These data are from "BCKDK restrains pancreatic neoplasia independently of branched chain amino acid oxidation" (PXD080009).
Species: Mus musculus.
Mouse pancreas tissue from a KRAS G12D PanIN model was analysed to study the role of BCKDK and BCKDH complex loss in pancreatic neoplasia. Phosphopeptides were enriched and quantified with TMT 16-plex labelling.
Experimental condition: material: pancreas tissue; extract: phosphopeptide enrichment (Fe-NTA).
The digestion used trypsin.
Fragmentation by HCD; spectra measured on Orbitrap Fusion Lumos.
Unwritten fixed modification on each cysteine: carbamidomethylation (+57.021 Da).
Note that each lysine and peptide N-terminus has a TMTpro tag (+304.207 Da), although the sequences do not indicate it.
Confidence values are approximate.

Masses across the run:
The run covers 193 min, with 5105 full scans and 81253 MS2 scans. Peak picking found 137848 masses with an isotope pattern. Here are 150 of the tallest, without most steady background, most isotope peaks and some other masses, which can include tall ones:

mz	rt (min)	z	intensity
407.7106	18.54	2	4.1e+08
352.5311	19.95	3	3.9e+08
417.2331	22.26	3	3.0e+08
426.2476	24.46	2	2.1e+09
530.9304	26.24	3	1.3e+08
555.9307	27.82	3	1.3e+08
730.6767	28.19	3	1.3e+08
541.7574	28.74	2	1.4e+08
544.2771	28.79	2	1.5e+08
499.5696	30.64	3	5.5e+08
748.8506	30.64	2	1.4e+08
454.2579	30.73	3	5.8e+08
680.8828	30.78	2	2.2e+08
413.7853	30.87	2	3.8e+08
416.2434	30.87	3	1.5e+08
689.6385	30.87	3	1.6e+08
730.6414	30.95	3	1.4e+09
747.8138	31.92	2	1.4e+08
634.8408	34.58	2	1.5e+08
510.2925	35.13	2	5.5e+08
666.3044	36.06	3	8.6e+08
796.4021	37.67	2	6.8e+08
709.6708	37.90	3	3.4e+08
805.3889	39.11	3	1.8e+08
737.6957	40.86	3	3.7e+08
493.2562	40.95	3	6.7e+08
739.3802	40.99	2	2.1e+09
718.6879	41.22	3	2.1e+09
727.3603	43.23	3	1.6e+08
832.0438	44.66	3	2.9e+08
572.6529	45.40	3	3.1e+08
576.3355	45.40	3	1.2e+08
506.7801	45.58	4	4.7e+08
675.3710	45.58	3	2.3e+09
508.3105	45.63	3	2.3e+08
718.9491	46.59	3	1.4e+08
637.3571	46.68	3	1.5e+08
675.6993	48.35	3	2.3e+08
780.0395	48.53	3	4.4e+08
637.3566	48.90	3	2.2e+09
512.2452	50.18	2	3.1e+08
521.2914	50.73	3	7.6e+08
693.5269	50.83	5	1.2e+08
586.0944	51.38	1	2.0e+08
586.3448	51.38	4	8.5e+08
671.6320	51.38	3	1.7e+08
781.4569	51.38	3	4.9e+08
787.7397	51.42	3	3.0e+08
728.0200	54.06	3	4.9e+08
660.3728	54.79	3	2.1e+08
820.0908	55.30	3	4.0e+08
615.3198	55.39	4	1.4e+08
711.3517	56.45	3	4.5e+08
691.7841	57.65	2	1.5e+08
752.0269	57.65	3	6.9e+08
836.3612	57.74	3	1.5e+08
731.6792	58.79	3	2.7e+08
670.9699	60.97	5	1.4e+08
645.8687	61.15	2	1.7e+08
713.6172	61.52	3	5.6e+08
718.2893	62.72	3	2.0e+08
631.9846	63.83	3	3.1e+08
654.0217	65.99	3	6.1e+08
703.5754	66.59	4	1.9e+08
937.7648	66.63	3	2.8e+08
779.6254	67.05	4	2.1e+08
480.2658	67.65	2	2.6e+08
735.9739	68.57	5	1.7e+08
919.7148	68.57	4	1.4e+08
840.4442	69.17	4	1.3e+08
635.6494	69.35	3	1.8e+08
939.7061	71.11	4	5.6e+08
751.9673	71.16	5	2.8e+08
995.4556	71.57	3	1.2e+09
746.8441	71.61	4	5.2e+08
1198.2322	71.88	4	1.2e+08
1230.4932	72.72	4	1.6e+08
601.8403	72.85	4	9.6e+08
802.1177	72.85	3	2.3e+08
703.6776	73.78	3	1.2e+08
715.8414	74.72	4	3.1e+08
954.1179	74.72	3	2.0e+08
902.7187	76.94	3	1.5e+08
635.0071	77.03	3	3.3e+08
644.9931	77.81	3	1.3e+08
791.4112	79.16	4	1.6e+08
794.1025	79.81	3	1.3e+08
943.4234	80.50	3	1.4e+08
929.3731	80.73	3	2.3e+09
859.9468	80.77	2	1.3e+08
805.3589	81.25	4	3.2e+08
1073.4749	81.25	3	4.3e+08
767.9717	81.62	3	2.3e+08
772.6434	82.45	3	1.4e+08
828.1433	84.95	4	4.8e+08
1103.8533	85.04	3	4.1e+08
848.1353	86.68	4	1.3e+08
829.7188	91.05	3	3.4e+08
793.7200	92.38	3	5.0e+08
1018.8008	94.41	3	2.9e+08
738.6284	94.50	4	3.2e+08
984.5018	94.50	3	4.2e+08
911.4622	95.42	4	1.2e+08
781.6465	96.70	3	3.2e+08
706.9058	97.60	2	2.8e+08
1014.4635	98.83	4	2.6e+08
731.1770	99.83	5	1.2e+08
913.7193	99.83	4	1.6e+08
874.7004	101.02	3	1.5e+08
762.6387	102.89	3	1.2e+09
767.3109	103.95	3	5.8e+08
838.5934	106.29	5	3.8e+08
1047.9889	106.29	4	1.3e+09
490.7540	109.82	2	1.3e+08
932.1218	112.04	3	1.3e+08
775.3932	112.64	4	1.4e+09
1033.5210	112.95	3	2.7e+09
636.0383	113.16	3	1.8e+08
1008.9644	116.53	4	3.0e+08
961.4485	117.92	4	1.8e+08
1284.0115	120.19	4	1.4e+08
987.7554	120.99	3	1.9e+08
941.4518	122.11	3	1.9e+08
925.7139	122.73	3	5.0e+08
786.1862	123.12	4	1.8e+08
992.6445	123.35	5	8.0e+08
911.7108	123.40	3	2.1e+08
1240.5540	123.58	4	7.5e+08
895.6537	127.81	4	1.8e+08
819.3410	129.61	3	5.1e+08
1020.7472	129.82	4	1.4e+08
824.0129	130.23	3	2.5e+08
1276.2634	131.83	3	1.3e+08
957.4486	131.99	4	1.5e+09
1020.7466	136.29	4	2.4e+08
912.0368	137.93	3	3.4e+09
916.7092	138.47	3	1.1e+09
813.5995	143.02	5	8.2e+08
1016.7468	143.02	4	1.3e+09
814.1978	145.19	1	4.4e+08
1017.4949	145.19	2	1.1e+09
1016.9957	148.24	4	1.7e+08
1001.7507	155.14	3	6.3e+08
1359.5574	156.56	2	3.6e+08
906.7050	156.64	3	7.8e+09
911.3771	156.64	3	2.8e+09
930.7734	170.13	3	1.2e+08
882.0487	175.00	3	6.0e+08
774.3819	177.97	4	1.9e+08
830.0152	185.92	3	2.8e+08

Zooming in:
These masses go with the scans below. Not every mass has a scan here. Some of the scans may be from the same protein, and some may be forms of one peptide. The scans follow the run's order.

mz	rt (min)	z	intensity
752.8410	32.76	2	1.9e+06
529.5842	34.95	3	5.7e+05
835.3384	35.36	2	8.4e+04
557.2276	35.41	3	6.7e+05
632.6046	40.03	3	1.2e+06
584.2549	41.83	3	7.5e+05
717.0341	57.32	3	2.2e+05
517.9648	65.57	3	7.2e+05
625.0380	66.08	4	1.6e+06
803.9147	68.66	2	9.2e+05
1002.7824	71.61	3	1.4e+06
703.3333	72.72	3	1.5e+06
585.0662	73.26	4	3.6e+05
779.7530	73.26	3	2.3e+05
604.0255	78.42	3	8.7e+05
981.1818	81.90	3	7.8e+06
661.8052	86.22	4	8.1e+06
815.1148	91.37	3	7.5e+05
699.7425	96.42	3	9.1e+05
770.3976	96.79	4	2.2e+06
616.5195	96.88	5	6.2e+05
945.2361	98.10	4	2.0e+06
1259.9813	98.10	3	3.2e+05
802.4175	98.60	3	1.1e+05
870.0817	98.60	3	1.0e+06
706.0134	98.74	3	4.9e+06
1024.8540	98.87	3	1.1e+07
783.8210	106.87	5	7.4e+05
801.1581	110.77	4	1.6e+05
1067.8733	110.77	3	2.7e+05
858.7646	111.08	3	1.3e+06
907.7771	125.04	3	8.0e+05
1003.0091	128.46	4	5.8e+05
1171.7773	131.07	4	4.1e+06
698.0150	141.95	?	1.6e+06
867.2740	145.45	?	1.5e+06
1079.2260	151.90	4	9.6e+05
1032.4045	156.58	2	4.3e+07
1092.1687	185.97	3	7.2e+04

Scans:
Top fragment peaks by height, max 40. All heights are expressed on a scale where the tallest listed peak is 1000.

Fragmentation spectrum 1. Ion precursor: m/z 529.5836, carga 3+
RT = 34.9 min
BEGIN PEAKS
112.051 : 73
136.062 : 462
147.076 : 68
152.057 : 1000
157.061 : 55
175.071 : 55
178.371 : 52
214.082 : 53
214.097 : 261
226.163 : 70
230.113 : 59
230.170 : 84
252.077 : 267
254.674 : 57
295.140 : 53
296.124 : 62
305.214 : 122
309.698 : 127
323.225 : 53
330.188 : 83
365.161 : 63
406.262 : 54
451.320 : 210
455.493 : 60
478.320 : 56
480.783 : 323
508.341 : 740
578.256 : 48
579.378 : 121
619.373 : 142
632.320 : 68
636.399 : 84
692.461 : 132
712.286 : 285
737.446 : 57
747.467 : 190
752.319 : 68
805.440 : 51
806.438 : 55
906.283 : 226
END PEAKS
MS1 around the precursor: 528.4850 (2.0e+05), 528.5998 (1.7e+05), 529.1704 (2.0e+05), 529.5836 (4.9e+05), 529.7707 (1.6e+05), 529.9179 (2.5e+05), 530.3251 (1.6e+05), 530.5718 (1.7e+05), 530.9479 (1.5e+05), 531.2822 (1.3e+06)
First choice: no reliable match

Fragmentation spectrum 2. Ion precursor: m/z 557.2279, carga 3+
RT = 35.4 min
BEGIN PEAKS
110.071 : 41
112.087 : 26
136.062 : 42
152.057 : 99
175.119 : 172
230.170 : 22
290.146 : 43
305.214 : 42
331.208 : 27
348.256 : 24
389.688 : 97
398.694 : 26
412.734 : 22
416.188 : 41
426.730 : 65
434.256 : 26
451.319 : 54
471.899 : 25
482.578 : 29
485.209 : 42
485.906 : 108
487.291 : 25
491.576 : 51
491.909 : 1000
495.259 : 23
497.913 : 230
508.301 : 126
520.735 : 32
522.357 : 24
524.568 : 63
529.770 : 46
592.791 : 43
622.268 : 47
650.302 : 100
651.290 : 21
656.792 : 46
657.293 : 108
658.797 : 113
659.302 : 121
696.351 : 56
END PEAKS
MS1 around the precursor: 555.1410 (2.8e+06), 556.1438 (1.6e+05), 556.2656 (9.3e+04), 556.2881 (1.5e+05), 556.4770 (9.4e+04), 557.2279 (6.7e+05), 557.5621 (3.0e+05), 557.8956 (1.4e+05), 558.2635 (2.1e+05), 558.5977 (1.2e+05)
First choice: EFDRHS(+79.97)GS(+79.97)DR
Assignment confidence: secure, 99%
Other contenders: nothing close
Peak annotations:
110.071 → immonium H
112.087 → immonium R-NH3
175.119 → y1
290.146 → y2
305.214 → whole tag
416.188 → y4-H3PO4
426.730 → b4++
434.256 → b1
495.259 → b5++
524.568 → prec-H3PO4+++
529.770 → b6-H3PO4++
696.351 → b3

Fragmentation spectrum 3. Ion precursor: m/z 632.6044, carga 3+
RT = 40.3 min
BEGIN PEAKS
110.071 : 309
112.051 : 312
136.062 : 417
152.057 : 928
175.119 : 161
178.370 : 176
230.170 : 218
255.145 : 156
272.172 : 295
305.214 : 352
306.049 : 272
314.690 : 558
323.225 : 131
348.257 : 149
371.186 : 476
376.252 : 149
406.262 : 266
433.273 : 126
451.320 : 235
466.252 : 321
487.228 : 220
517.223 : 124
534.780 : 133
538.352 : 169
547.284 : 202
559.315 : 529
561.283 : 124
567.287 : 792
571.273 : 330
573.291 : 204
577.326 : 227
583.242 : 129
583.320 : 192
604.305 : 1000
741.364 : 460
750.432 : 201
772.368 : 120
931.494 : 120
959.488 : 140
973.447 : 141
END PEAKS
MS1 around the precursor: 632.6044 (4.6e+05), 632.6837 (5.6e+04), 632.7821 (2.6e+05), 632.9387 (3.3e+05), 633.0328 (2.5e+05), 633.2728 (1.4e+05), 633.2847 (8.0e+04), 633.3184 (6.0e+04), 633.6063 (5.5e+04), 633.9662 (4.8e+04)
First choice: AGGS(+79.97)PAS(+79.97)YHGSTSPR
Assignment confidence: secure, 99%
Other contenders: nothing close
Peak annotations:
110.071 → immonium H
175.119 → y1
255.145 → y2-NH3
272.172 → y2
305.214 → whole tag
348.257 → a1
371.186 → y7++
376.252 → b1
433.273 → b2
487.228 → y9-H3PO4++
547.284 → y5
559.315 → b4-H3PO4
571.273 → y11-H3PO4++
604.305 → y6
741.364 → y7
973.447 → y9-H3PO4

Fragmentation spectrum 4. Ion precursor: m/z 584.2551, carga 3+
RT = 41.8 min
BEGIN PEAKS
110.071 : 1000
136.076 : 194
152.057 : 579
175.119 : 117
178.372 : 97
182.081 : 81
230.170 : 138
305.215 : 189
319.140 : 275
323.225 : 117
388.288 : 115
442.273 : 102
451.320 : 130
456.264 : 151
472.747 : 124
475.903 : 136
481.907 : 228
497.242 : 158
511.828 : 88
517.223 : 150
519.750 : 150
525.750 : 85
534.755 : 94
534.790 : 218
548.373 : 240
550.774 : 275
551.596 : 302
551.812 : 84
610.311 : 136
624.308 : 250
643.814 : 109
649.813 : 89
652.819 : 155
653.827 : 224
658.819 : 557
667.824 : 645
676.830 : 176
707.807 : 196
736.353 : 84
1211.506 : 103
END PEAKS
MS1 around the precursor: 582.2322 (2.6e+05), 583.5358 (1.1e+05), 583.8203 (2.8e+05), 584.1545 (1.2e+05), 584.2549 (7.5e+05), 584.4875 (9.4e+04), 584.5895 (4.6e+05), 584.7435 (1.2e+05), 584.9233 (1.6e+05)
First choice: HSGSDRSS(+79.97)FSHY
Assignment confidence: uncertain, 50%
Other contenders: HSGSDRS(+79.97)SFSHY (outside chance, 15%)
The peaks do not settle the modification site.
Peak annotations (top candidate):
110.071 → immonium H
136.076 → immonium Y
182.081 → y1
305.215 → whole tag
319.140 → y2
442.273 → b1
472.747 → b6++
550.774 → b8-H3PO4++
551.596 → prec-H3PO4+++
624.308 → b9-H3PO4++
667.824 → b10-H3PO4++
707.807 → b10-H2O++
736.353 → b11-H3PO4++
1211.506 → y11-H3PO4

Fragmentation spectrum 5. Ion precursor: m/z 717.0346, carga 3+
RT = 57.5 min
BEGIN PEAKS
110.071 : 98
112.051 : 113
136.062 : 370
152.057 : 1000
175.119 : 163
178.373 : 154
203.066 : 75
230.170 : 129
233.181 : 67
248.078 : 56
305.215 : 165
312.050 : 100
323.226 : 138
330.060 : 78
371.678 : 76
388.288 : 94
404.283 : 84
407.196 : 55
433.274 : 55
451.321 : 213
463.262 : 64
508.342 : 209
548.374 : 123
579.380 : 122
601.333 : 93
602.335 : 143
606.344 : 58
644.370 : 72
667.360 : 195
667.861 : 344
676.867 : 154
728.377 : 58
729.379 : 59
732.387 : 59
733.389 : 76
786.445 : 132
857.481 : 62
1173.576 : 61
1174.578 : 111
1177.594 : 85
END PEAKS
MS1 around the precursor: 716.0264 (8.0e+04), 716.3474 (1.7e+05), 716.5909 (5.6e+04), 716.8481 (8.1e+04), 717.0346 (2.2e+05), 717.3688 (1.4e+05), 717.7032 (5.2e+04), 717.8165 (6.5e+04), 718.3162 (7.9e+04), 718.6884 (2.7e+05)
First choice: S(+79.97)AAQAAAQTNSNAAGK
Assignment confidence: probable, 90%
Other contenders: nothing close
Peak annotations:
305.215 → whole tag
451.321 → y1
508.342 → y2
579.380 → y3
644.370 → b4-H3PO4
786.445 → b6-H3PO4
857.481 → b7-H3PO4
1177.594 → y9-NH3

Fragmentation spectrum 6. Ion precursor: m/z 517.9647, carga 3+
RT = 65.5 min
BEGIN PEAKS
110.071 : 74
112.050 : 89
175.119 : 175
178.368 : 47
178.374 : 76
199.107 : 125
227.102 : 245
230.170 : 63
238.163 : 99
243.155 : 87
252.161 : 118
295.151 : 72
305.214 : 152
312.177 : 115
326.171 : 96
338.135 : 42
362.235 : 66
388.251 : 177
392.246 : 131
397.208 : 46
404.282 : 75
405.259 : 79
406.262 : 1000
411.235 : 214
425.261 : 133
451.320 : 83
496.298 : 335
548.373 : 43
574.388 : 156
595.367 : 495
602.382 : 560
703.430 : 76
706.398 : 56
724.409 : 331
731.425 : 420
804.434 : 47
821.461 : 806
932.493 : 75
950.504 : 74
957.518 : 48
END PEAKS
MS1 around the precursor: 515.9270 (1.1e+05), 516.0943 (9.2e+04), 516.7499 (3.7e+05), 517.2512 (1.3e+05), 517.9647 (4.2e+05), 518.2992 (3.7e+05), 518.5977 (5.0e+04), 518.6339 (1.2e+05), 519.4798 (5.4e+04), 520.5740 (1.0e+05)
First choice: TPVEPEVAIHR
Assignment confidence: secure, 99%
Other contenders: nothing close
Peak annotations:
110.071 → immonium H
175.119 → y1
199.107 → int EP-CO
227.102 → int EP
295.151 → y2-NH3
305.214 → whole tag
312.177 → y2
326.171 → int PVE
397.208 → int PEVA
406.262 → b1
411.235 → y7++
425.261 → y3
496.298 → y4
574.388 → a3
595.367 → y5
602.382 → b3
703.430 → a4
706.398 → y6-H2O
724.409 → y6
731.425 → b4
804.434 → y7-NH3
821.461 → y7
932.493 → y8-H2O
950.504 → y8
957.518 → b6

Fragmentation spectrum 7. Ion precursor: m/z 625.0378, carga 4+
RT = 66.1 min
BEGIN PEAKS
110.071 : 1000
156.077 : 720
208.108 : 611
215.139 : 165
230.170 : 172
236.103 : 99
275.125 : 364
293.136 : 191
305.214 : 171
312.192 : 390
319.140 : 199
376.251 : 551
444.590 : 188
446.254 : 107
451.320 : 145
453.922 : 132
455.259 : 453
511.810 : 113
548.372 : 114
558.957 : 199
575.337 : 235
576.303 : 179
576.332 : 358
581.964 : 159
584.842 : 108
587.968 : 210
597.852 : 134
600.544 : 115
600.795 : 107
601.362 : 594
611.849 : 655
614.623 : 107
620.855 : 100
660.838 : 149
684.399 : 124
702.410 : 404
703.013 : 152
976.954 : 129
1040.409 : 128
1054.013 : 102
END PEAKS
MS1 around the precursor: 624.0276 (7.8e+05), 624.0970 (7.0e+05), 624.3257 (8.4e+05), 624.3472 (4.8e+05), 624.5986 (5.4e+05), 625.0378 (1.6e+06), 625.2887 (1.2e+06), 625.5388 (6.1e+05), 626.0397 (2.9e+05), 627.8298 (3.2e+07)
First choice: S(+79.97)KSEEAHAEDSVMDHH
Assignment confidence: uncertain, 55%
Other contenders: SKS(+79.97)EEAHAEDSVMDHH (outside chance, 35%)
The peaks do not settle the modification site.
Peak annotations (top candidate):
110.071 → immonium H
156.077 → y1
275.125 → y2-H2O
293.136 → y2
305.214 → whole tag
511.810 → b4-H3PO4++
576.332 → b5-H3PO4++
600.544 → prec-H3PO4++++
600.795 → prec-H3PO4++++ isotope
611.849 → b6-H3PO4++
660.838 → b6++
1040.409 → y9
1054.013 → b14-H3PO4++

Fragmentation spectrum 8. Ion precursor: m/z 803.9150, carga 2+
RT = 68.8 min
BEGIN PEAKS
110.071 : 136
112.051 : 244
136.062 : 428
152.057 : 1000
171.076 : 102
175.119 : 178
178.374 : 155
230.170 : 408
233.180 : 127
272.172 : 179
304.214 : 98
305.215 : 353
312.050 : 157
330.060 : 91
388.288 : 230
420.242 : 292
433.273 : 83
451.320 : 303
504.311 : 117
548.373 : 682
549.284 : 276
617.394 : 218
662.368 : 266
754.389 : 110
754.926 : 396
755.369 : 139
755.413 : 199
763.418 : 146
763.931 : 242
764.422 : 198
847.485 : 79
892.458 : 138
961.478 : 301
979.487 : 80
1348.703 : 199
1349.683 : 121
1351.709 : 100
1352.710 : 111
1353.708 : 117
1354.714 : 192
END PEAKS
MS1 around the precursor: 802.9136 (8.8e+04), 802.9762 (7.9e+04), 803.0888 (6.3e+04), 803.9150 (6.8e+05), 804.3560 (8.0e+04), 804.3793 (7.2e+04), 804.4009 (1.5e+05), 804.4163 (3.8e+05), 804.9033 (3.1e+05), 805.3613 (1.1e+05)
First choice: DELTES(+79.97)PK
Assignment confidence: secure, 99%
Other contenders: nothing close
Peak annotations:
305.215 → whole tag
420.242 → b1
451.320 → y1
548.373 → y2
549.284 → b2
617.394 → y3-H3PO4
662.368 → b3
754.926 → prec-H3PO4++
763.418 → b4
847.485 → y5-H3PO4
892.458 → b5
961.478 → b6-H3PO4

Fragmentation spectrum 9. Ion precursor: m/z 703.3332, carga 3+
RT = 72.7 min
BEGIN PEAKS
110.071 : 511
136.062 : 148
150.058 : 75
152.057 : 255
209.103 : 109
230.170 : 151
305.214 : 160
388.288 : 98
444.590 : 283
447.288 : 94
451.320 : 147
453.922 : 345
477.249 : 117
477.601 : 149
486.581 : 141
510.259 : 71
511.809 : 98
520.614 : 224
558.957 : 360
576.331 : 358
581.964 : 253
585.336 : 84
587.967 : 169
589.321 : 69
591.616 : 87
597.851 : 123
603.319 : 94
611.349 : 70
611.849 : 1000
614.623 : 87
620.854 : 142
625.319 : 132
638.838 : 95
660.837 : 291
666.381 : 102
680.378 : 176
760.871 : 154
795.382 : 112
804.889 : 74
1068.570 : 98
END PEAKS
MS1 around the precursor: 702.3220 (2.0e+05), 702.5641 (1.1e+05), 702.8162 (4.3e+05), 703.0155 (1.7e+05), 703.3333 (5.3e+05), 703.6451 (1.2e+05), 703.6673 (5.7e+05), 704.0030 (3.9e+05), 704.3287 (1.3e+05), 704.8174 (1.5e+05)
First choice: S(+79.97)KSEEAHAEDSVM
Assignment confidence: uncertain, 60%
Other contenders: SKS(+79.97)EEAHAEDSVM (uncertain, 40%)
The peaks do not settle the modification site.
Peak annotations (top candidate):
110.071 → immonium H
150.058 → y1
305.214 → whole tag
447.288 → b3-H3PO4++
511.809 → b4-H3PO4++
576.331 → b5-H3PO4++
611.849 → b6-H3PO4++
625.319 → b5++
660.837 → b6++
680.378 → b7-H3PO4++

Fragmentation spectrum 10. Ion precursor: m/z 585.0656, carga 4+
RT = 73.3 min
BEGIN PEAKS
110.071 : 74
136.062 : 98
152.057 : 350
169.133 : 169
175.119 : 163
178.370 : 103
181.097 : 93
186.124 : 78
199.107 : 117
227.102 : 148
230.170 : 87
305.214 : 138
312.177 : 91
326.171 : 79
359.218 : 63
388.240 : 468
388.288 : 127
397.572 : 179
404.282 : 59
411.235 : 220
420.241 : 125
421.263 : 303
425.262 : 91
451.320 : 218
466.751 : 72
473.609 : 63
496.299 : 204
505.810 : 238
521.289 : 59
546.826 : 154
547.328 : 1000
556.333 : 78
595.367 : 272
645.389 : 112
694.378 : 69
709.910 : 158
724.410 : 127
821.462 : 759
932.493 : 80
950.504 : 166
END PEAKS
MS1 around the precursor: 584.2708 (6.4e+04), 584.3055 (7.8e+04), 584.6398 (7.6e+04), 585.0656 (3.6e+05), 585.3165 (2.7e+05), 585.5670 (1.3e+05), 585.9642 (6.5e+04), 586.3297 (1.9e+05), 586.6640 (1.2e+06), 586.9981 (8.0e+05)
Compared with scan 6, this peptide measures about 785.36 Da heavier. Shared peaks include scan 6's y2, y3, y4, y5, y6, y7, y7++ and y8.
First choice: DTGKT(+79.97)PVEPEVAIHR
Assignment confidence: secure, 99%
Other contenders: nothing close
Peak annotations:
110.071 → immonium H
175.119 → y1
199.107 → int EP-CO
227.102 → int EP
305.214 → whole tag
312.177 → y2
326.171 → int PVE
411.235 → y7++
420.241 → b1
425.262 → y3
466.751 → y8-H2O++
496.299 → y4
505.810 → b4++
521.289 → b2
547.328 → b5-H3PO4++
595.367 → y5
645.389 → b7-H3PO4++
694.378 → b7++
709.910 → b8-H3PO4++
724.410 → y6
821.462 → y7
932.493 → y8-H2O
950.504 → y8

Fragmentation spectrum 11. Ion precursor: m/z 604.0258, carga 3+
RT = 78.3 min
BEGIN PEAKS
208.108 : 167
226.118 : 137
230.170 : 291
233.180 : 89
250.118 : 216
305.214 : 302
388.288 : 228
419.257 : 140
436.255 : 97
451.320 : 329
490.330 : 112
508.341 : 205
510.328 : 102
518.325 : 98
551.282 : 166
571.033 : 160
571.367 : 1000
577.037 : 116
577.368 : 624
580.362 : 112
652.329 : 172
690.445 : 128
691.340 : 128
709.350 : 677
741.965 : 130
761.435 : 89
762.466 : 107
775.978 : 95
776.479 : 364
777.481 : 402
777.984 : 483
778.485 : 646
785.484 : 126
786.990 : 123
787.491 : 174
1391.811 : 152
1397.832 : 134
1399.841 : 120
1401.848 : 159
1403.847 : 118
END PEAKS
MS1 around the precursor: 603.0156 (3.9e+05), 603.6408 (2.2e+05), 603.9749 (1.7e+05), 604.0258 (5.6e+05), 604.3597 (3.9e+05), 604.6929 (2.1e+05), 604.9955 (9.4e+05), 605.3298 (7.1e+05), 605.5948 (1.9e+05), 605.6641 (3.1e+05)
First choice: NVKS(+79.97)LEK
Assignment confidence: secure, 99%
Other contenders: nothing close
Peak annotations:
305.214 → whole tag
419.257 → b1
451.320 → y1
490.330 → a2
510.328 → b4-H3PO4++
518.325 → b2
571.367 → prec-H3PO4+++
580.362 → y2
762.466 → y4-H3PO4
1391.811 → y6

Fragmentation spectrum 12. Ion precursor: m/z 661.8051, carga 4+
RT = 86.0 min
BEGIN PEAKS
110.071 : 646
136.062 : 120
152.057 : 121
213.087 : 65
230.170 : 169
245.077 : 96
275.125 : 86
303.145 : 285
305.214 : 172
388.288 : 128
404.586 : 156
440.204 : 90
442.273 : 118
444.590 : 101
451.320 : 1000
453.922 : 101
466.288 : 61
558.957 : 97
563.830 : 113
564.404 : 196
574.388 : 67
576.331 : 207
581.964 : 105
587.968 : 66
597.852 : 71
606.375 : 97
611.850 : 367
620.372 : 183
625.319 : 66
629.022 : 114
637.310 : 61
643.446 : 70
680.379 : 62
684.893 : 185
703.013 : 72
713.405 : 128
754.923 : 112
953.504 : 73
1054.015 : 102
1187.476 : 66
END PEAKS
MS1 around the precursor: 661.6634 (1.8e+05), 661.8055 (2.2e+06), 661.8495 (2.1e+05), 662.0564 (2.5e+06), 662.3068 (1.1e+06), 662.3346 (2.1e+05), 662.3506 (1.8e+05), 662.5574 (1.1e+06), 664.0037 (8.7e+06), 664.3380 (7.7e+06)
First choice: S(+79.97)KSEEAHAEDSVMDHHF
Assignment confidence: uncertain, 45%
Other contenders: SKS(+79.97)EEAHAEDSVMDHHF (uncertain, 40%)
The peaks do not settle the modification site.
Peak annotations (top candidate):
110.071 → immonium H
303.145 → y2
305.214 → whole tag
440.204 → y3
576.331 → b5-H3PO4++
611.850 → b6-H3PO4++
625.319 → b5++
637.310 → prec-H3PO4++++
680.379 → b7-H3PO4++
1054.015 → b14-H3PO4++
1187.476 → y10

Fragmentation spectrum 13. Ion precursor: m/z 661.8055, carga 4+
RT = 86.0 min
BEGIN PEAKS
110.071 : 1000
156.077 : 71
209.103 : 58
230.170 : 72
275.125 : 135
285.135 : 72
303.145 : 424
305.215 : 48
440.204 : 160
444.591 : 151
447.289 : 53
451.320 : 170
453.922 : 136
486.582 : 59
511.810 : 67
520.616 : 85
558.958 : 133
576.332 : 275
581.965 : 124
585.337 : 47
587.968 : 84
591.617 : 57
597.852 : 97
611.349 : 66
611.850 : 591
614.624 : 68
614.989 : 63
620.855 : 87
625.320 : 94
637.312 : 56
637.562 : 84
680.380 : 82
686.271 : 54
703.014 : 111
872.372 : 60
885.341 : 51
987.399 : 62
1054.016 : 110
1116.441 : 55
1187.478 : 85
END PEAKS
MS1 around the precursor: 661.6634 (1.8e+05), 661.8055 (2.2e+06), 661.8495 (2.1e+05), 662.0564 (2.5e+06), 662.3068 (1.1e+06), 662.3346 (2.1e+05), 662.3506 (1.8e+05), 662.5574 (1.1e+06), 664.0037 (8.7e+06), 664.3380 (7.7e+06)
First choice: S(+79.97)KSEEAHAEDSVMDHHF
Assignment confidence: uncertain, 55%
Other contenders: SKS(+79.97)EEAHAEDSVMDHHF (uncertain, 40%)
The peaks do not settle the modification site.
Peak annotations (top candidate):
110.071 → immonium H
209.103 → int AH
275.125 → int HH
285.135 → y2-H2O
303.145 → y2
305.215 → whole tag
440.204 → y3
447.289 → b3-H3PO4++
486.582 → b7+++
511.810 → b4-H3PO4++
576.332 → b5-H3PO4++
591.617 → b10+++
611.850 → b6-H3PO4++
625.320 → b5++
637.312 → prec-H3PO4++++
637.562 → prec-H3PO4++++ isotope
680.380 → b7-H3PO4++
686.271 → y5
872.372 → y7
987.399 → y8
1054.016 → b14-H3PO4++
1116.441 → y9
1187.478 → y10

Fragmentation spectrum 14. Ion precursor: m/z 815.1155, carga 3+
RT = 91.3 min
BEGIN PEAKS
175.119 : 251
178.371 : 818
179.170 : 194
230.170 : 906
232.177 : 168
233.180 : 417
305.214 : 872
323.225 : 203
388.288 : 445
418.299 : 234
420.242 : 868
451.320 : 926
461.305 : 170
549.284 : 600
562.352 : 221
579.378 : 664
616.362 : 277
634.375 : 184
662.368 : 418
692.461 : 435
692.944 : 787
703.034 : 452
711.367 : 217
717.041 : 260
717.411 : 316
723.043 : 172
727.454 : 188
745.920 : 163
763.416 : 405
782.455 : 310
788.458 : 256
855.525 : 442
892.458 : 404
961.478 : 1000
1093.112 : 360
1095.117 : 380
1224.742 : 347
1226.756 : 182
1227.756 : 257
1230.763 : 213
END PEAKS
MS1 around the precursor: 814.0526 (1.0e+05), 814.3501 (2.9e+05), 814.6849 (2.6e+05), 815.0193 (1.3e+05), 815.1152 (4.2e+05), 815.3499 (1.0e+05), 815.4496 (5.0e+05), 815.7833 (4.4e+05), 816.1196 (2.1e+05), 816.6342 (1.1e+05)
Compared with scan 8, this peptide measures about 836.51 Da heavier. Recurring here: scan 8's b1, b2, b3, b4, b5 and y1.
First choice: DELTES(+79.97)PKYIQK
Assignment confidence: secure, 99%
Other contenders: nothing close
Peak annotations:
305.214 → whole tag
420.242 → b1
451.320 → y1
549.284 → b2
562.352 → y2-NH3
579.378 → y2
634.375 → a3
662.368 → b3
692.461 → y3
692.944 → y6++
727.454 → y7-H3PO4++
745.920 → b8-H3PO4++
763.416 → b4
782.455 → prec-H3PO4+++
855.525 → y4
892.458 → b5
961.478 → b6-H3PO4

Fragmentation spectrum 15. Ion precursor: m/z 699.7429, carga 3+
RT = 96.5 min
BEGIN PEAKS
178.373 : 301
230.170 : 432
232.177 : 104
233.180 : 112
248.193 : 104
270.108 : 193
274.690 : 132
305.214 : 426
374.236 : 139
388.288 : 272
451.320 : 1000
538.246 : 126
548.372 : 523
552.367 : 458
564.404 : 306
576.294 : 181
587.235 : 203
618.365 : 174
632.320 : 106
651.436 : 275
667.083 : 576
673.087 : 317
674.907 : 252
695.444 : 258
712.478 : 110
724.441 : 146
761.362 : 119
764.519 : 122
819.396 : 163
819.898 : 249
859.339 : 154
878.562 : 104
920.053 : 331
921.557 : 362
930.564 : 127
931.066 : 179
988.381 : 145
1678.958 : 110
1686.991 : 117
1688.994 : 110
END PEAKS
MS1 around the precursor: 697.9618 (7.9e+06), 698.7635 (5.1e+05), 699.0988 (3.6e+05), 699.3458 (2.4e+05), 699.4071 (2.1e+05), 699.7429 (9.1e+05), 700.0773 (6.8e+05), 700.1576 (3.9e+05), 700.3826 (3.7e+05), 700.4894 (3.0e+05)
First choice: S(+79.97)SDKLNLVTK
Assignment confidence: probable, 90%
Other contenders: SS(+79.97)DKLNLVTK (outside chance, 10%)
The peaks do not settle the modification site.
Peak annotations (top candidate):
305.214 → whole tag
451.320 → y1
552.367 → y2
576.294 → b3-H3PO4
618.365 → b6-H3PO4++
651.436 → y3
667.083 → prec-H3PO4+++
674.907 → b7-H3PO4++
712.478 → y7++
724.441 → b8-H3PO4++
764.519 → y4
878.562 → y5

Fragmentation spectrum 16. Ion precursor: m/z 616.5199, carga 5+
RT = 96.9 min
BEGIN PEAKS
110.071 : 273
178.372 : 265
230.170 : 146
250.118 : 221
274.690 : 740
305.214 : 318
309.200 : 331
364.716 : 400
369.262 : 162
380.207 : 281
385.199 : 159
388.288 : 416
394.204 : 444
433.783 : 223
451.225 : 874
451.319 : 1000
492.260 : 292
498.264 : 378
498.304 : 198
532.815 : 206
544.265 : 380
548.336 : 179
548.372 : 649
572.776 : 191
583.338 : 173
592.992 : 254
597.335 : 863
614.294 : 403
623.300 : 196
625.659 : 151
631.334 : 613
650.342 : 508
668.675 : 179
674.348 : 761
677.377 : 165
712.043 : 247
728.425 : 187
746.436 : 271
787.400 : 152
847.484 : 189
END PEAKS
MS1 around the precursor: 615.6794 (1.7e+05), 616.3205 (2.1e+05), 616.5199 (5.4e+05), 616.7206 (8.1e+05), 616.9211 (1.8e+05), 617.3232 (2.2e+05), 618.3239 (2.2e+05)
First choice: GGSGSHNWGTVKDELTES(+79.97)PK
Assignment confidence: secure, 98%
Other contenders: nothing close
Peak annotations:
110.071 → immonium H
274.690 → y2++
305.214 → whole tag
309.200 → y3-H3PO4++
385.199 → b6-H2O++
394.204 → b6++
451.225 → b7++
451.319 → y1
544.265 → b8++
548.336 → int KD
548.372 → y2
572.776 → b9++
592.992 → b12+++
614.294 → b10-H2O++
623.300 → b10++
631.334 → b13+++
650.342 → b5
674.348 → b14+++
677.377 → int KDE
712.043 → b15+++
746.436 → y4-H3PO4
787.400 → b6
847.484 → y5-H3PO4

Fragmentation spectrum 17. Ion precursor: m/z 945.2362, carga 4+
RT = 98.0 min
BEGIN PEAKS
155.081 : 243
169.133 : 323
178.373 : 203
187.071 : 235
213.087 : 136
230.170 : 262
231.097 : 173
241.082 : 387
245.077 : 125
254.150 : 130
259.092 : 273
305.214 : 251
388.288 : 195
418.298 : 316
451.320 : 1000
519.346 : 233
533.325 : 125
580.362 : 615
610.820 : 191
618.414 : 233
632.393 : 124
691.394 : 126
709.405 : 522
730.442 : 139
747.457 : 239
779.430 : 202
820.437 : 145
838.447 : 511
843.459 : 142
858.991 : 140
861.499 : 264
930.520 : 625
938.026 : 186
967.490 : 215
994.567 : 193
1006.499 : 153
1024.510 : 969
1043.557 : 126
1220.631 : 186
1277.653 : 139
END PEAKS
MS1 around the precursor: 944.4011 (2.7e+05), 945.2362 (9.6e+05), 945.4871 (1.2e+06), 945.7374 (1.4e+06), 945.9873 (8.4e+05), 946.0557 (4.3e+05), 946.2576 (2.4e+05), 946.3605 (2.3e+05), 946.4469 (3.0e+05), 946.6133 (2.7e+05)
First choice: LTVENS(+79.97)PKQETGITEGQGPVGEEEEK
Assignment confidence: secure, 99%
Other contenders: nothing close
Peak annotations:
155.081 → int GP
187.071 → int EG
213.087 → int ET-H2O
231.097 → int ET
241.082 → int EE-H2O
254.150 → int GPV
259.092 → int EE
305.214 → whole tag
418.298 → b1
451.320 → y1
519.346 → b2
580.362 → y2
610.820 → y8++
618.414 → b3
691.394 → y3-H2O
709.405 → y3
730.442 → b8-H3PO4++
747.457 → b4
779.430 → b8++
820.437 → y4-H2O
838.447 → y4
843.459 → b9++
858.991 → b10-H3PO4++
861.499 → b5
930.520 → b6-H3PO4
938.026 → b12-H3PO4++
967.490 → y5
994.567 → b13-H3PO4++
1006.499 → y6-H2O
1024.510 → y6
1043.557 → b13++
1220.631 → y8
1277.653 → y9

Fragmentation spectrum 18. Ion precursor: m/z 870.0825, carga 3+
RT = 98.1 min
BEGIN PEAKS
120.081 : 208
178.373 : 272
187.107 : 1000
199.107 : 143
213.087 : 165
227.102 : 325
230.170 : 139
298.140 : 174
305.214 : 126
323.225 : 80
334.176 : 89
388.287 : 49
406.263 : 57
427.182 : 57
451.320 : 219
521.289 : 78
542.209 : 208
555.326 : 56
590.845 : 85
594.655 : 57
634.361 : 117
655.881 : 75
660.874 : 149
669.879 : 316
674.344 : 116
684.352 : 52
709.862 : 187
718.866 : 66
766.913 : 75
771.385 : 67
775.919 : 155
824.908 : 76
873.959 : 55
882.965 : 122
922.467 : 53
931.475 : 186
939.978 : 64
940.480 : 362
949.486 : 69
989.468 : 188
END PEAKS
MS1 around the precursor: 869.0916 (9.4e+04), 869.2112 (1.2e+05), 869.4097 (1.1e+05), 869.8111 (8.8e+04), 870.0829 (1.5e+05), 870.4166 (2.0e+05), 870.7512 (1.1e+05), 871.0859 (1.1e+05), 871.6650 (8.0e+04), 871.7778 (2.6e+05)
First choice: TDKSS(+79.97)ASAPDVDDPEAFPA
Assignment confidence: uncertain, 55%
Other contenders: TDKS(+79.97)SASAPDVDDPEAFPA (uncertain, 45%)
The peaks do not settle the modification site.
Peak annotations (top candidate):
120.081 → immonium F
187.107 → y2
199.107 → int PE-CO
213.087 → int PD
227.102 → int PE
298.140 → int PEA
305.214 → whole tag
334.176 → y3
406.263 → b1
427.182 → int PDVD
521.289 → b2
542.209 → int PDVDD
555.326 → b5-H3PO4++
590.845 → b6-H3PO4++
634.361 → b7-H3PO4++
669.879 → b8-H3PO4++
674.344 → b7-H2O++
709.862 → b8-H2O++
718.866 → b8++
775.919 → b10-H3PO4++
824.908 → b10++
882.965 → b12-H3PO4++
940.480 → b13-H3PO4++
989.468 → b13++

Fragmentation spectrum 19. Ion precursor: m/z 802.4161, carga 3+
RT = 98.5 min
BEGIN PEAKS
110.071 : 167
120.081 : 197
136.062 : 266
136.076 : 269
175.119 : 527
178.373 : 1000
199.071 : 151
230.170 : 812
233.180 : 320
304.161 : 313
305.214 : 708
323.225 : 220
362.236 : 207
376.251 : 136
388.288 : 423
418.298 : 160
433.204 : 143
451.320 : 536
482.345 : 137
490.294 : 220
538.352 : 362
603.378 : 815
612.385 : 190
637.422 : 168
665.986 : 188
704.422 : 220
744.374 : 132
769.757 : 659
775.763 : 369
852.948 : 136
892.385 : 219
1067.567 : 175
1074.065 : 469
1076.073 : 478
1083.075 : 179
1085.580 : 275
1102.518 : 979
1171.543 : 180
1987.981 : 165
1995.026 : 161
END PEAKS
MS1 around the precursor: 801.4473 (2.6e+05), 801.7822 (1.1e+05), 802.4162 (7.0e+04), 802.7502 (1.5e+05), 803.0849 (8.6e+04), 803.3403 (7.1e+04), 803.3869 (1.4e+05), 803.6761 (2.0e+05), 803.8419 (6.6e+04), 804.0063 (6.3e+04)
First choice: GQLTKS(+79.97)PLAQMEEER
Assignment confidence: secure, 99%
Other contenders: nothing close
Peak annotations:
175.119 → y1
304.161 → y2
305.214 → whole tag
362.236 → b1
433.204 → y3
490.294 → b2
603.378 → b3
704.422 → b4
769.757 → prec-H3PO4+++
852.948 → y12-H3PO4++
892.385 → y7
1102.518 → y9
1171.543 → y10-H3PO4

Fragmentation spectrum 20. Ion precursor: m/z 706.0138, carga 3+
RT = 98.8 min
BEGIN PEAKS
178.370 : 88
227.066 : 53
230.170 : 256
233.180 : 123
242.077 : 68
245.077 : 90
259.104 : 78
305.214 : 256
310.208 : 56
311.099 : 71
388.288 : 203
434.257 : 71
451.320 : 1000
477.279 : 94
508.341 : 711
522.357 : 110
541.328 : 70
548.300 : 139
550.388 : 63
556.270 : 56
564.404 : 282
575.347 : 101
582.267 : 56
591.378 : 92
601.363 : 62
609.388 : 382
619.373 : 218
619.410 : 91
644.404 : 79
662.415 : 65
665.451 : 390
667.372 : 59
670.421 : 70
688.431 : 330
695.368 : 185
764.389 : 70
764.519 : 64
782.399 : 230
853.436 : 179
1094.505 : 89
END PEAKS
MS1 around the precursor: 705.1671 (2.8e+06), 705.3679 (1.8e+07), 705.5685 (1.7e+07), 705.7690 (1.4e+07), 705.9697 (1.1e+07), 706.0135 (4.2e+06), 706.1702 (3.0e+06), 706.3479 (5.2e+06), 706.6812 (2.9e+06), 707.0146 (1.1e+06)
First choice: ENFSAGS(+79.97)DCVTLK
Assignment confidence: secure, 99%
Other contenders: nothing close
Peak annotations:
305.214 → whole tag
434.257 → b1
451.320 → y1
548.300 → b2
564.404 → y2
665.451 → y3
667.372 → a3
695.368 → b3
764.389 → b4-H2O
764.519 → y4
782.399 → b4
853.436 → b5
1094.505 → b8-H3PO4

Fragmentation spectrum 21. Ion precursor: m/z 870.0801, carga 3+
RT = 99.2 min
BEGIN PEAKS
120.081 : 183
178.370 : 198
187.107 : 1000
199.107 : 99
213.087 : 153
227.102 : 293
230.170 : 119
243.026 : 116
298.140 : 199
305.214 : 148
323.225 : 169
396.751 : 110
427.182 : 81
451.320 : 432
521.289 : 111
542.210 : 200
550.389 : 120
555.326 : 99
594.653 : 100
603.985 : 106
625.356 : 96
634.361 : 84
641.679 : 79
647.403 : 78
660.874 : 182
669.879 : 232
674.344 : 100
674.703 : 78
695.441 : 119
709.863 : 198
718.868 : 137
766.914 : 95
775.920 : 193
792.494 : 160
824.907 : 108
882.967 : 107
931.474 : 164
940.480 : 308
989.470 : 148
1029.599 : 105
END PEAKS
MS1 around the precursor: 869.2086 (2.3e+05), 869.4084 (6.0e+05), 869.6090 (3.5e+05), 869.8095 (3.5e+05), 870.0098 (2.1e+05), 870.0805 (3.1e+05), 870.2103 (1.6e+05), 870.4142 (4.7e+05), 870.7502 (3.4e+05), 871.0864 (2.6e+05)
First choice: TDKSS(+79.97)ASAPDVDDPEAFPA
Assignment confidence: uncertain, 50%
Other contenders: TDKS(+79.97)SASAPDVDDPEAFPA (outside chance, 35%)
The peaks do not settle the modification site.
Peak annotations (top candidate):
120.081 → immonium F
187.107 → y2
199.107 → int PE-CO
213.087 → int PD
227.102 → int PE
298.140 → int PEA
305.214 → whole tag
427.182 → int PDVD
521.289 → b2
542.210 → int PDVDD
555.326 → b5-H3PO4++
634.361 → b7-H3PO4++
669.879 → b8-H3PO4++
674.344 → b7-H2O++
709.863 → b8-H2O++
718.868 → b8++
775.920 → b10-H3PO4++
824.907 → b10++
882.967 → b12-H3PO4++
940.480 → b13-H3PO4++
989.470 → b13++

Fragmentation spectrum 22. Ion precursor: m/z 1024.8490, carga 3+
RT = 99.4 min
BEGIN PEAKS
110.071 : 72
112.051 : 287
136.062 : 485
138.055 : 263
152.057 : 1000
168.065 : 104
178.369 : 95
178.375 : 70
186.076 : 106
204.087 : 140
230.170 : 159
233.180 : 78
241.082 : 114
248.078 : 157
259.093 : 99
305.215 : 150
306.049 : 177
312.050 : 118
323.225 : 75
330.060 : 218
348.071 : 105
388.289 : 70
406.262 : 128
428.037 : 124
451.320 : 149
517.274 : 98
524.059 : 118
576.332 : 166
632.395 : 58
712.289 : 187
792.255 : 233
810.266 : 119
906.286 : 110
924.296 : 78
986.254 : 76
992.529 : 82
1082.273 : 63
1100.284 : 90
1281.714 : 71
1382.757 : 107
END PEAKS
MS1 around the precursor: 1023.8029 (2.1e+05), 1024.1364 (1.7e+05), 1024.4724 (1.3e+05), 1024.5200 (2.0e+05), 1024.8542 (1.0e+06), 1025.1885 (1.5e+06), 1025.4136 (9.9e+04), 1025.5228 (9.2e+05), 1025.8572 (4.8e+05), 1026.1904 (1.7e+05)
First choice: TTS(+79.97)PDLFESQSLTSASSKPSSAR
Assignment confidence: uncertain, 50%
Other contenders: TT(+79.97)SPDLFESQSLTSASSKPSSAR (outside chance, 5%)
The peaks do not settle the modification site.
Peak annotations (top candidate):
305.215 → whole tag
406.262 → b1
517.274 → y5
576.332 → b3-H3PO4
1281.714 → y10
1382.757 → y11

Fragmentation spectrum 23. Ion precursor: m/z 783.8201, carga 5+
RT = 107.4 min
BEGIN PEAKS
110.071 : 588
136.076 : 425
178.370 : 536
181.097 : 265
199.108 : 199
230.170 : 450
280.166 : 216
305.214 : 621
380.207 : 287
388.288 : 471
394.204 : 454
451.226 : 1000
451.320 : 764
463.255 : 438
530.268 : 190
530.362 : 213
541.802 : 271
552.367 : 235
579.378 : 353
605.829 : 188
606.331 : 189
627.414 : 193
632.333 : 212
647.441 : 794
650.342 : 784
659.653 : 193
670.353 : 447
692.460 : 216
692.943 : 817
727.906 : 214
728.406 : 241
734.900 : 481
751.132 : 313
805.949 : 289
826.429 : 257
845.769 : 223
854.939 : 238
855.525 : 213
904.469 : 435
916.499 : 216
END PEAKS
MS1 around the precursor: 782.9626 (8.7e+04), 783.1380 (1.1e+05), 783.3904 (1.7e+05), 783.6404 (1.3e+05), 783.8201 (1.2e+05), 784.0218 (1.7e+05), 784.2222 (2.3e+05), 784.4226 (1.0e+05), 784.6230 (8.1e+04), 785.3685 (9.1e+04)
Relative to scan 16, the neutral mass is about 836.50 Da heavier. The peaks in common include scan 16's b5, b6++, b7++ and y1. Shifted by that mass, divided by the ion's charge: scan 16's y2++ to 692.943 (y6++ here).
First choice: GGSGSHNWGTVKDELTES(+79.97)PKYIQK
Assignment confidence: favoured, 70%
Other contenders: GGSGSHNWGT(+79.97)VKDELTESPKYIQK (outside chance, 15%); GGSGSHNWGTVKDELT(+79.97)ESPKYIQK (outside chance, 5%)
The peaks do not settle the modification site.
Peak annotations (top candidate):
110.071 → immonium H
136.076 → immonium Y
305.214 → whole tag
394.204 → b6++
451.226 → b7++
451.320 → y1
579.378 → y2
632.333 → b5-H2O
650.342 → b5
692.460 → y3
692.943 → y6++
855.525 → y4

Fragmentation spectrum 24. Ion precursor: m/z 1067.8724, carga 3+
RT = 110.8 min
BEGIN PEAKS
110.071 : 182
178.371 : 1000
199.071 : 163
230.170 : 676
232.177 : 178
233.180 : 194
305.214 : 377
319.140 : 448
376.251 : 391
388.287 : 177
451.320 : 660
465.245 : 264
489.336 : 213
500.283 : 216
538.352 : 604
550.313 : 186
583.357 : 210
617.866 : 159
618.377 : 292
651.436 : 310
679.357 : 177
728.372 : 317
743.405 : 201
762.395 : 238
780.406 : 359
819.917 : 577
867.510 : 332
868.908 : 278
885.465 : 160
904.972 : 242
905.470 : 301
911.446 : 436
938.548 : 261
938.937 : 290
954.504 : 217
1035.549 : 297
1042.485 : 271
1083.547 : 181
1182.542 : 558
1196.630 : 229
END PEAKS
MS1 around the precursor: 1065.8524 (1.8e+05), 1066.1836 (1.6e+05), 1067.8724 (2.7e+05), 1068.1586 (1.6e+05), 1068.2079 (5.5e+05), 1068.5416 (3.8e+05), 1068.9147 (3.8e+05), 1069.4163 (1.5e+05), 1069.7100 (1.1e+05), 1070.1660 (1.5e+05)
First choice: AIEKDS(+79.97)CEDIGVEEASELSK
Assignment confidence: secure, 99%
Other contenders: nothing close
Peak annotations:
305.214 → whole tag
376.251 → b1
451.320 → y1
489.336 → b2
538.352 → y2
583.357 → b5++
617.866 → b6-H3PO4++
618.377 → b3
651.436 → y3
819.917 → b9-H3PO4++
867.510 → y5
868.908 → b9++
904.972 → b11-H3PO4++
905.470 → b11-H3PO4++ isotope
938.548 → y6
954.504 → b12-H3PO4++
1083.547 → b14-H3PO4++
1196.630 → y8

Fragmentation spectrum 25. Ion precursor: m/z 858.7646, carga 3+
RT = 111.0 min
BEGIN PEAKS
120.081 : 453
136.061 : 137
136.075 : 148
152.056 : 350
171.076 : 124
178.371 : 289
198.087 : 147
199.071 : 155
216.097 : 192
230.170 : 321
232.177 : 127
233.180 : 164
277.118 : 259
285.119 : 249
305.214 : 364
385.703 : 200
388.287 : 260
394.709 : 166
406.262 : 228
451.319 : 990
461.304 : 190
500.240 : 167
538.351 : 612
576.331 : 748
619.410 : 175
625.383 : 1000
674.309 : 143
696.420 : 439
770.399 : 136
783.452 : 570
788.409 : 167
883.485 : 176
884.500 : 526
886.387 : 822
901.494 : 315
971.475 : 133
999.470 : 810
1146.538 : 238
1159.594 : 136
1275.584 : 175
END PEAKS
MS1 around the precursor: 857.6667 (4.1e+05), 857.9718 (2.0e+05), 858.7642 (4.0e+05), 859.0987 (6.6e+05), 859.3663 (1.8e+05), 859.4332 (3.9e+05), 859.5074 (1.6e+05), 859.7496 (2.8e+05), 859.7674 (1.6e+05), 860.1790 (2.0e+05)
First choice: TTS(+79.97)PDLFESQSLTSASSK
Assignment confidence: favoured, 80%
Other contenders: TT(+79.97)SPDLFESQSLTSASSK (outside chance, 20%)
The peaks do not settle the modification site.
Peak annotations (top candidate):
120.081 → immonium F
198.087 → int SQ-H2O
216.097 → int SQ
277.118 → int FE
305.214 → whole tag
406.262 → b1
451.319 → y1
538.351 → y2
576.331 → b3-H3PO4
625.383 → y3
674.309 → b3
696.420 → y4
783.452 → y5
788.409 → y12++
884.500 → y6
886.387 → b5
901.494 → b6-H3PO4
971.475 → a6
999.470 → b6
1146.538 → b7
1275.584 → b8

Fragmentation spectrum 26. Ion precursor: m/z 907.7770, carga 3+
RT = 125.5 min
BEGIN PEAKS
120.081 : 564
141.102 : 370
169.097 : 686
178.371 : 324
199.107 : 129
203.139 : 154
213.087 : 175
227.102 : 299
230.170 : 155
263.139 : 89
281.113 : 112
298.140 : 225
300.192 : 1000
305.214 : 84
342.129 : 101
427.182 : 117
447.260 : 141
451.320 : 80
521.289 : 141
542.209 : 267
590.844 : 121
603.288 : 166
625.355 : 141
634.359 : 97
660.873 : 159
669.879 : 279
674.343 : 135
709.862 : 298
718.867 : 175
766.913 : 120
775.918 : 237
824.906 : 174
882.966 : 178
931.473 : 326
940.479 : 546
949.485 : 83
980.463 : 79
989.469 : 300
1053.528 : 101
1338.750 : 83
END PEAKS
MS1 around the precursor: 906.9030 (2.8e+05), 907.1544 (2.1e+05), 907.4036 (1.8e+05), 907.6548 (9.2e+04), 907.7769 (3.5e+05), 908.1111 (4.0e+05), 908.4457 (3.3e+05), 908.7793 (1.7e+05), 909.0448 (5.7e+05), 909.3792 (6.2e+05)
First choice: TDKSS(+79.97)ASAPDVDDPEAFPAL
Assignment confidence: uncertain, 55%
Other contenders: TDKS(+79.97)SASAPDVDDPEAFPAL (uncertain, 40%)
The peaks do not settle the modification site.
Peak annotations (top candidate):
120.081 → immonium F
141.102 → int AP-CO
169.097 → int AP
199.107 → int PE-CO
203.139 → y2
213.087 → int PD
227.102 → int PE
298.140 → int PEA
300.192 → y3
305.214 → whole tag
342.129 → int DPE
427.182 → int PDVD
447.260 → y4
521.289 → b2
542.209 → int PDVDD
590.844 → b6-H3PO4++
634.359 → b7-H3PO4++
669.879 → b8-H3PO4++
674.343 → b7-H2O++
709.862 → b8-H2O++
718.867 → b8++
775.918 → b10-H3PO4++
824.906 → b10++
882.966 → b12-H3PO4++
940.479 → b13-H3PO4++
980.463 → b13-H2O++
989.469 → b13++
1053.528 → b15-H3PO4++
1338.750 → b8-H3PO4

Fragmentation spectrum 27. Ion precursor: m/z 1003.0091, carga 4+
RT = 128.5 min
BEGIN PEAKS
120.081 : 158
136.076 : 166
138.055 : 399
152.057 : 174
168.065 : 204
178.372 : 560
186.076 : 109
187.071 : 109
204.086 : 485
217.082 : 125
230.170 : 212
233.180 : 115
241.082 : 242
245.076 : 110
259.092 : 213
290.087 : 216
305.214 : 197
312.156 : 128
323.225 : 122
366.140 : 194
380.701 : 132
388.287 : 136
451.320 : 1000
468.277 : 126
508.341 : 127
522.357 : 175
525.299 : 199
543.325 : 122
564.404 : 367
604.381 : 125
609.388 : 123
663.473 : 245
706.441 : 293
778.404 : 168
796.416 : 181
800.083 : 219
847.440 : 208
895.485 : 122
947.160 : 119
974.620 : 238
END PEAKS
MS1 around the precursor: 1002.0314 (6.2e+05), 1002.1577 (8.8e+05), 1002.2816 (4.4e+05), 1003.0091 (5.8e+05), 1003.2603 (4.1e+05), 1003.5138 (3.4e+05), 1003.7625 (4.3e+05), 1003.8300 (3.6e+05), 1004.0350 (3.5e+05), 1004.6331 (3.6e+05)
First choice: IKEEVLS(+79.97)ES(+79.97)ETEAHQDAAALDPDVVIK
Assignment confidence: outside chance, 30%
Other contenders: IKEEVLS(+79.97)ESET(+79.97)EAHQDAAALDPDVVIK (outside chance, 15%); IKEEVLSES(+79.97)ET(+79.97)EAHQDAAALDPDVVIK (outside chance, 15%)
The peaks do not settle the modification site.
Peak annotations (top candidate):
305.214 → whole tag
312.156 → int PDV
451.320 → y1
564.404 → y2
604.381 → b5++
663.473 → y3
974.620 → y6

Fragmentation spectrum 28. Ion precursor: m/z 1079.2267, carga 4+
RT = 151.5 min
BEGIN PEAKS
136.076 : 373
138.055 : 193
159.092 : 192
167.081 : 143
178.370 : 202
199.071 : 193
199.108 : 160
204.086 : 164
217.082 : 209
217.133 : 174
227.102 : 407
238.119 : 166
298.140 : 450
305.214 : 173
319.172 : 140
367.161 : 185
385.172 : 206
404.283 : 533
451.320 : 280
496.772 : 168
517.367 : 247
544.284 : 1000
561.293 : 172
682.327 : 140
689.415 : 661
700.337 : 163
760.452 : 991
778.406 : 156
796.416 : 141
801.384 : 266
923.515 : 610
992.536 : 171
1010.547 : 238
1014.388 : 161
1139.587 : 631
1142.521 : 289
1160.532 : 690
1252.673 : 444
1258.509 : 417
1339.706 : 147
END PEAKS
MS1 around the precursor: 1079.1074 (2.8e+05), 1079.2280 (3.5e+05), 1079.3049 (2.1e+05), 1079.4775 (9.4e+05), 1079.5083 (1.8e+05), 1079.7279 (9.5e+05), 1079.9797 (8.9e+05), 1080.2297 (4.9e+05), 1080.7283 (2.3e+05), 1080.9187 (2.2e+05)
First choice: VLGDAYSELSENSESWEPSAPEASSEPFDTSS(+79.97)PQSGR
Assignment confidence: favoured, 70%
Other contenders: VLGDAYSELSENSESWEPSAPEASSEPFDTS(+79.97)SPQSGR (outside chance, 15%)
The peaks do not settle the modification site.
Peak annotations (top candidate):
136.076 → immonium Y
159.092 → immonium W
199.071 → int SE-H2O
199.108 → int EP-CO
217.082 → int SE
227.102 → int EP
298.140 → int APE
305.214 → whole tag
319.172 → y3
385.172 → int EPSA
404.283 → b1
517.367 → b2
544.284 → y5
689.415 → b4
700.337 → y7-H3PO4
760.452 → b5
801.384 → y8-H3PO4
923.515 → b6
992.536 → b7-H2O
1010.547 → b7
1014.388 → y9
1139.587 → b8
1160.532 → y11-H3PO4
1252.673 → b9
1258.509 → y11
1339.706 → b10

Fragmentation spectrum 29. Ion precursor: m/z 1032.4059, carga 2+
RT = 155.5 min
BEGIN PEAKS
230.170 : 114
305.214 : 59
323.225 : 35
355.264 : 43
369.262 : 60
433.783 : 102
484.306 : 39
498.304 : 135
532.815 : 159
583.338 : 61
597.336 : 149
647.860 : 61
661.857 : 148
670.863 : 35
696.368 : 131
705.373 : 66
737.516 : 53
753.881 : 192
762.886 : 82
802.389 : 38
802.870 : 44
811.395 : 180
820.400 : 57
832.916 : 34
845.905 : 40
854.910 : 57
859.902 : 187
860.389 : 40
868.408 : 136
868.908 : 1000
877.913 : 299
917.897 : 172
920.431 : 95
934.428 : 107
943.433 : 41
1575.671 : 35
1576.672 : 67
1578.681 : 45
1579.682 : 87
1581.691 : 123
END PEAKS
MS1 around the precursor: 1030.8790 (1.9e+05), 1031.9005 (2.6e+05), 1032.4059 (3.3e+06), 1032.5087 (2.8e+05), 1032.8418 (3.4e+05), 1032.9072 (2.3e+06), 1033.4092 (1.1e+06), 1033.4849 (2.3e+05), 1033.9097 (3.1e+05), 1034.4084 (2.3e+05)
First choice: unassigned

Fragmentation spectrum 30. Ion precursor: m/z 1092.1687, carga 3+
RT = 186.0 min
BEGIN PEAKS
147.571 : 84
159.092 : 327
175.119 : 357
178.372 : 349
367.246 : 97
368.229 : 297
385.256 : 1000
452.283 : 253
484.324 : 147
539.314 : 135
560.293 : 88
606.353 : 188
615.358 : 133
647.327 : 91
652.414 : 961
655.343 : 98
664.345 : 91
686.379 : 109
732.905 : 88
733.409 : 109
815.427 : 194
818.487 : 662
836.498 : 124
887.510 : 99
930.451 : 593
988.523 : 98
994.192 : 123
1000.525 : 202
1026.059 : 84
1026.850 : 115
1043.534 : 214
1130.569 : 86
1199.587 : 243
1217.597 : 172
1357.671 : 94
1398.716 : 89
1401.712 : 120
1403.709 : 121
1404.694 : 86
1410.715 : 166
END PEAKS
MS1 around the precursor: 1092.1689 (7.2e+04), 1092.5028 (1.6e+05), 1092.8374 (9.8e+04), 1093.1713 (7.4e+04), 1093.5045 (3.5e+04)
First choice: FSFEDLSSWLPS(+79.97)S(+79.97)PARS(+79.97)PSPAVPLR
Assignment confidence: uncertain, 50%
Other contenders: FSFEDLSSWLPS(+79.97)S(+79.97)PARSPS(+79.97)PAVPLR (outside chance, 20%); FSFEDLSSWLPSS(+79.97)PARS(+79.97)PS(+79.97)PAVPLR (outside chance, 15%)
The peaks do not settle the modification site.
Peak annotations (top candidate):
159.092 → immonium W
175.119 → y1
367.246 → y3-H2O
368.229 → y3-NH3
385.256 → y3
452.283 → b1
484.324 → y4
539.314 → b2
615.358 → y12-H3PO4++
652.414 → y6
655.343 → y12-H2O++
664.345 → y12++
686.379 → b3
815.427 → b4
818.487 → y8-H2O
836.498 → y8
930.451 → b5
1043.534 → b6
1130.569 → b7
1199.587 → b8-H2O
1217.597 → b8

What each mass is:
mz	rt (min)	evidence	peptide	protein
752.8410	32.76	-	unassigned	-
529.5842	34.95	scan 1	unassigned	-
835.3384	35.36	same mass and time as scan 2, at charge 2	EFDRHS(+79.97)GS(+79.97)DR	Serbp1
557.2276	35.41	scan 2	EFDRHS(+79.97)GS(+79.97)DR	Serbp1
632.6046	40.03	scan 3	AGGS(+79.97)PAS(+79.97)YHGSTSPR	Epn2
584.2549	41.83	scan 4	HSGSDRSS(+79.97)FSHY (uncertain)	Serbp1, if the peptide is right
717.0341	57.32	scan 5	S(+79.97)AAQAAAQTNSNAAGK	Serbp1
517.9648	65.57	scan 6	TPVEPEVAIHR	Rps20
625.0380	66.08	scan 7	S(+79.97)KSEEAHAEDSVMDHH (site uncertain)	Serbp1
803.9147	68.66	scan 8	DELTES(+79.97)PK	Serbp1
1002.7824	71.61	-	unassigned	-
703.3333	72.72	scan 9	S(+79.97)KSEEAHAEDSVM (site uncertain)	Serbp1
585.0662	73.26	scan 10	DTGKT(+79.97)PVEPEVAIHR	Rps20
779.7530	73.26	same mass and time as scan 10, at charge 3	DTGKT(+79.97)PVEPEVAIHR	Rps20
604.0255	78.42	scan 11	NVKS(+79.97)LEK	Rps20
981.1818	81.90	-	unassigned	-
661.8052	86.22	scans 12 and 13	S(+79.97)KSEEAHAEDSVMDHHF (site uncertain)	Serbp1
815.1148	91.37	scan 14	DELTES(+79.97)PKYIQK	Serbp1
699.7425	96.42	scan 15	S(+79.97)SDKLNLVTK (site uncertain)	Wdr20
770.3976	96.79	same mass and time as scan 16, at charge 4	GGSGSHNWGTVKDELTES(+79.97)PK	Serbp1
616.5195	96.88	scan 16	GGSGSHNWGTVKDELTES(+79.97)PK	Serbp1
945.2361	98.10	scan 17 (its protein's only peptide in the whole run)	LTVENS(+79.97)PKQETGITEGQGPVGEEEEK	Denr (rests on one peptide)
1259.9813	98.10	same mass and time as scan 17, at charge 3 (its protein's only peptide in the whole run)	LTVENS(+79.97)PKQETGITEGQGPVGEEEEK	Denr (rests on one peptide)
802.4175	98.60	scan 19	GQLTKS(+79.97)PLAQMEEER	Septin7
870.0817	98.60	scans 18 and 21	TDKSS(+79.97)ASAPDVDDPEAFPA (site uncertain)	Serbp1
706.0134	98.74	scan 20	ENFSAGS(+79.97)DCVTLK	Fam110c
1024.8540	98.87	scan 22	TTS(+79.97)PDLFESQSLTSASSKPSSAR (only a guess)	Epn2, if the peptide is right
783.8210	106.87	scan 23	GGSGSHNWGTVKDELTES(+79.97)PKYIQK (site uncertain)	Serbp1
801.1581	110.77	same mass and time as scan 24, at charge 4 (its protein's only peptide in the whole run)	AIEKDS(+79.97)CEDIGVEEASELSK	Adcy9 (rests on one peptide)
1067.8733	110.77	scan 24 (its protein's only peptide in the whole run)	AIEKDS(+79.97)CEDIGVEEASELSK	Adcy9 (rests on one peptide)
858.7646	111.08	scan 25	TTS(+79.97)PDLFESQSLTSASSK (site uncertain)	Epn2
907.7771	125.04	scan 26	TDKSS(+79.97)ASAPDVDDPEAFPAL (site uncertain)	Serbp1
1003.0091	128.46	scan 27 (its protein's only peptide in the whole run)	IKEEVLS(+79.97)ES(+79.97)ETEAHQDAAALDPDVVIK (only a guess)	Anapc4, if the peptide is right (rests on one peptide)
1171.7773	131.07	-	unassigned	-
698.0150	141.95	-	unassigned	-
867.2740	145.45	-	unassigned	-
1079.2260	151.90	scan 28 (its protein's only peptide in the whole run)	VLGDAYSELSENSESWEPSAPEASSEPFDTSS(+79.97)PQSGR (site uncertain)	Zhx3 (rests on one peptide)
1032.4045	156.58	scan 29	unassigned	-
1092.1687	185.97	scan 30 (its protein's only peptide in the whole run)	FSFEDLSSWLPS(+79.97)S(+79.97)PARS(+79.97)PSPAVPLR (site uncertain)	Nfrkb (rests on one peptide)

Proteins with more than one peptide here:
- Scans 2, 5, 7, 8, 9, 12, 13, 14, 16, 18, 21, 23 and 26: 11 peptides of SERPINE1 mRNA-binding protein 1 (Serbp1, Q9CY58). These scans cover residues 53-68, 192-201, 217-240, 327-343 and 387-406 of its 407 residues. Scan 4 may belong here too.
- Scans 3 and 25: 2 peptides of Epsin-2 (Epn2, Q8CHU3). These scans cover residues 189-203 and 441-458 of its 595 residues. Scan 22 may belong here too.
- Scans 6, 10 and 11: 3 peptides of Small ribosomal subunit protein uS10 (Rps20, P60867). These scans cover residues 5-19 and 28-34 of its 119 residues.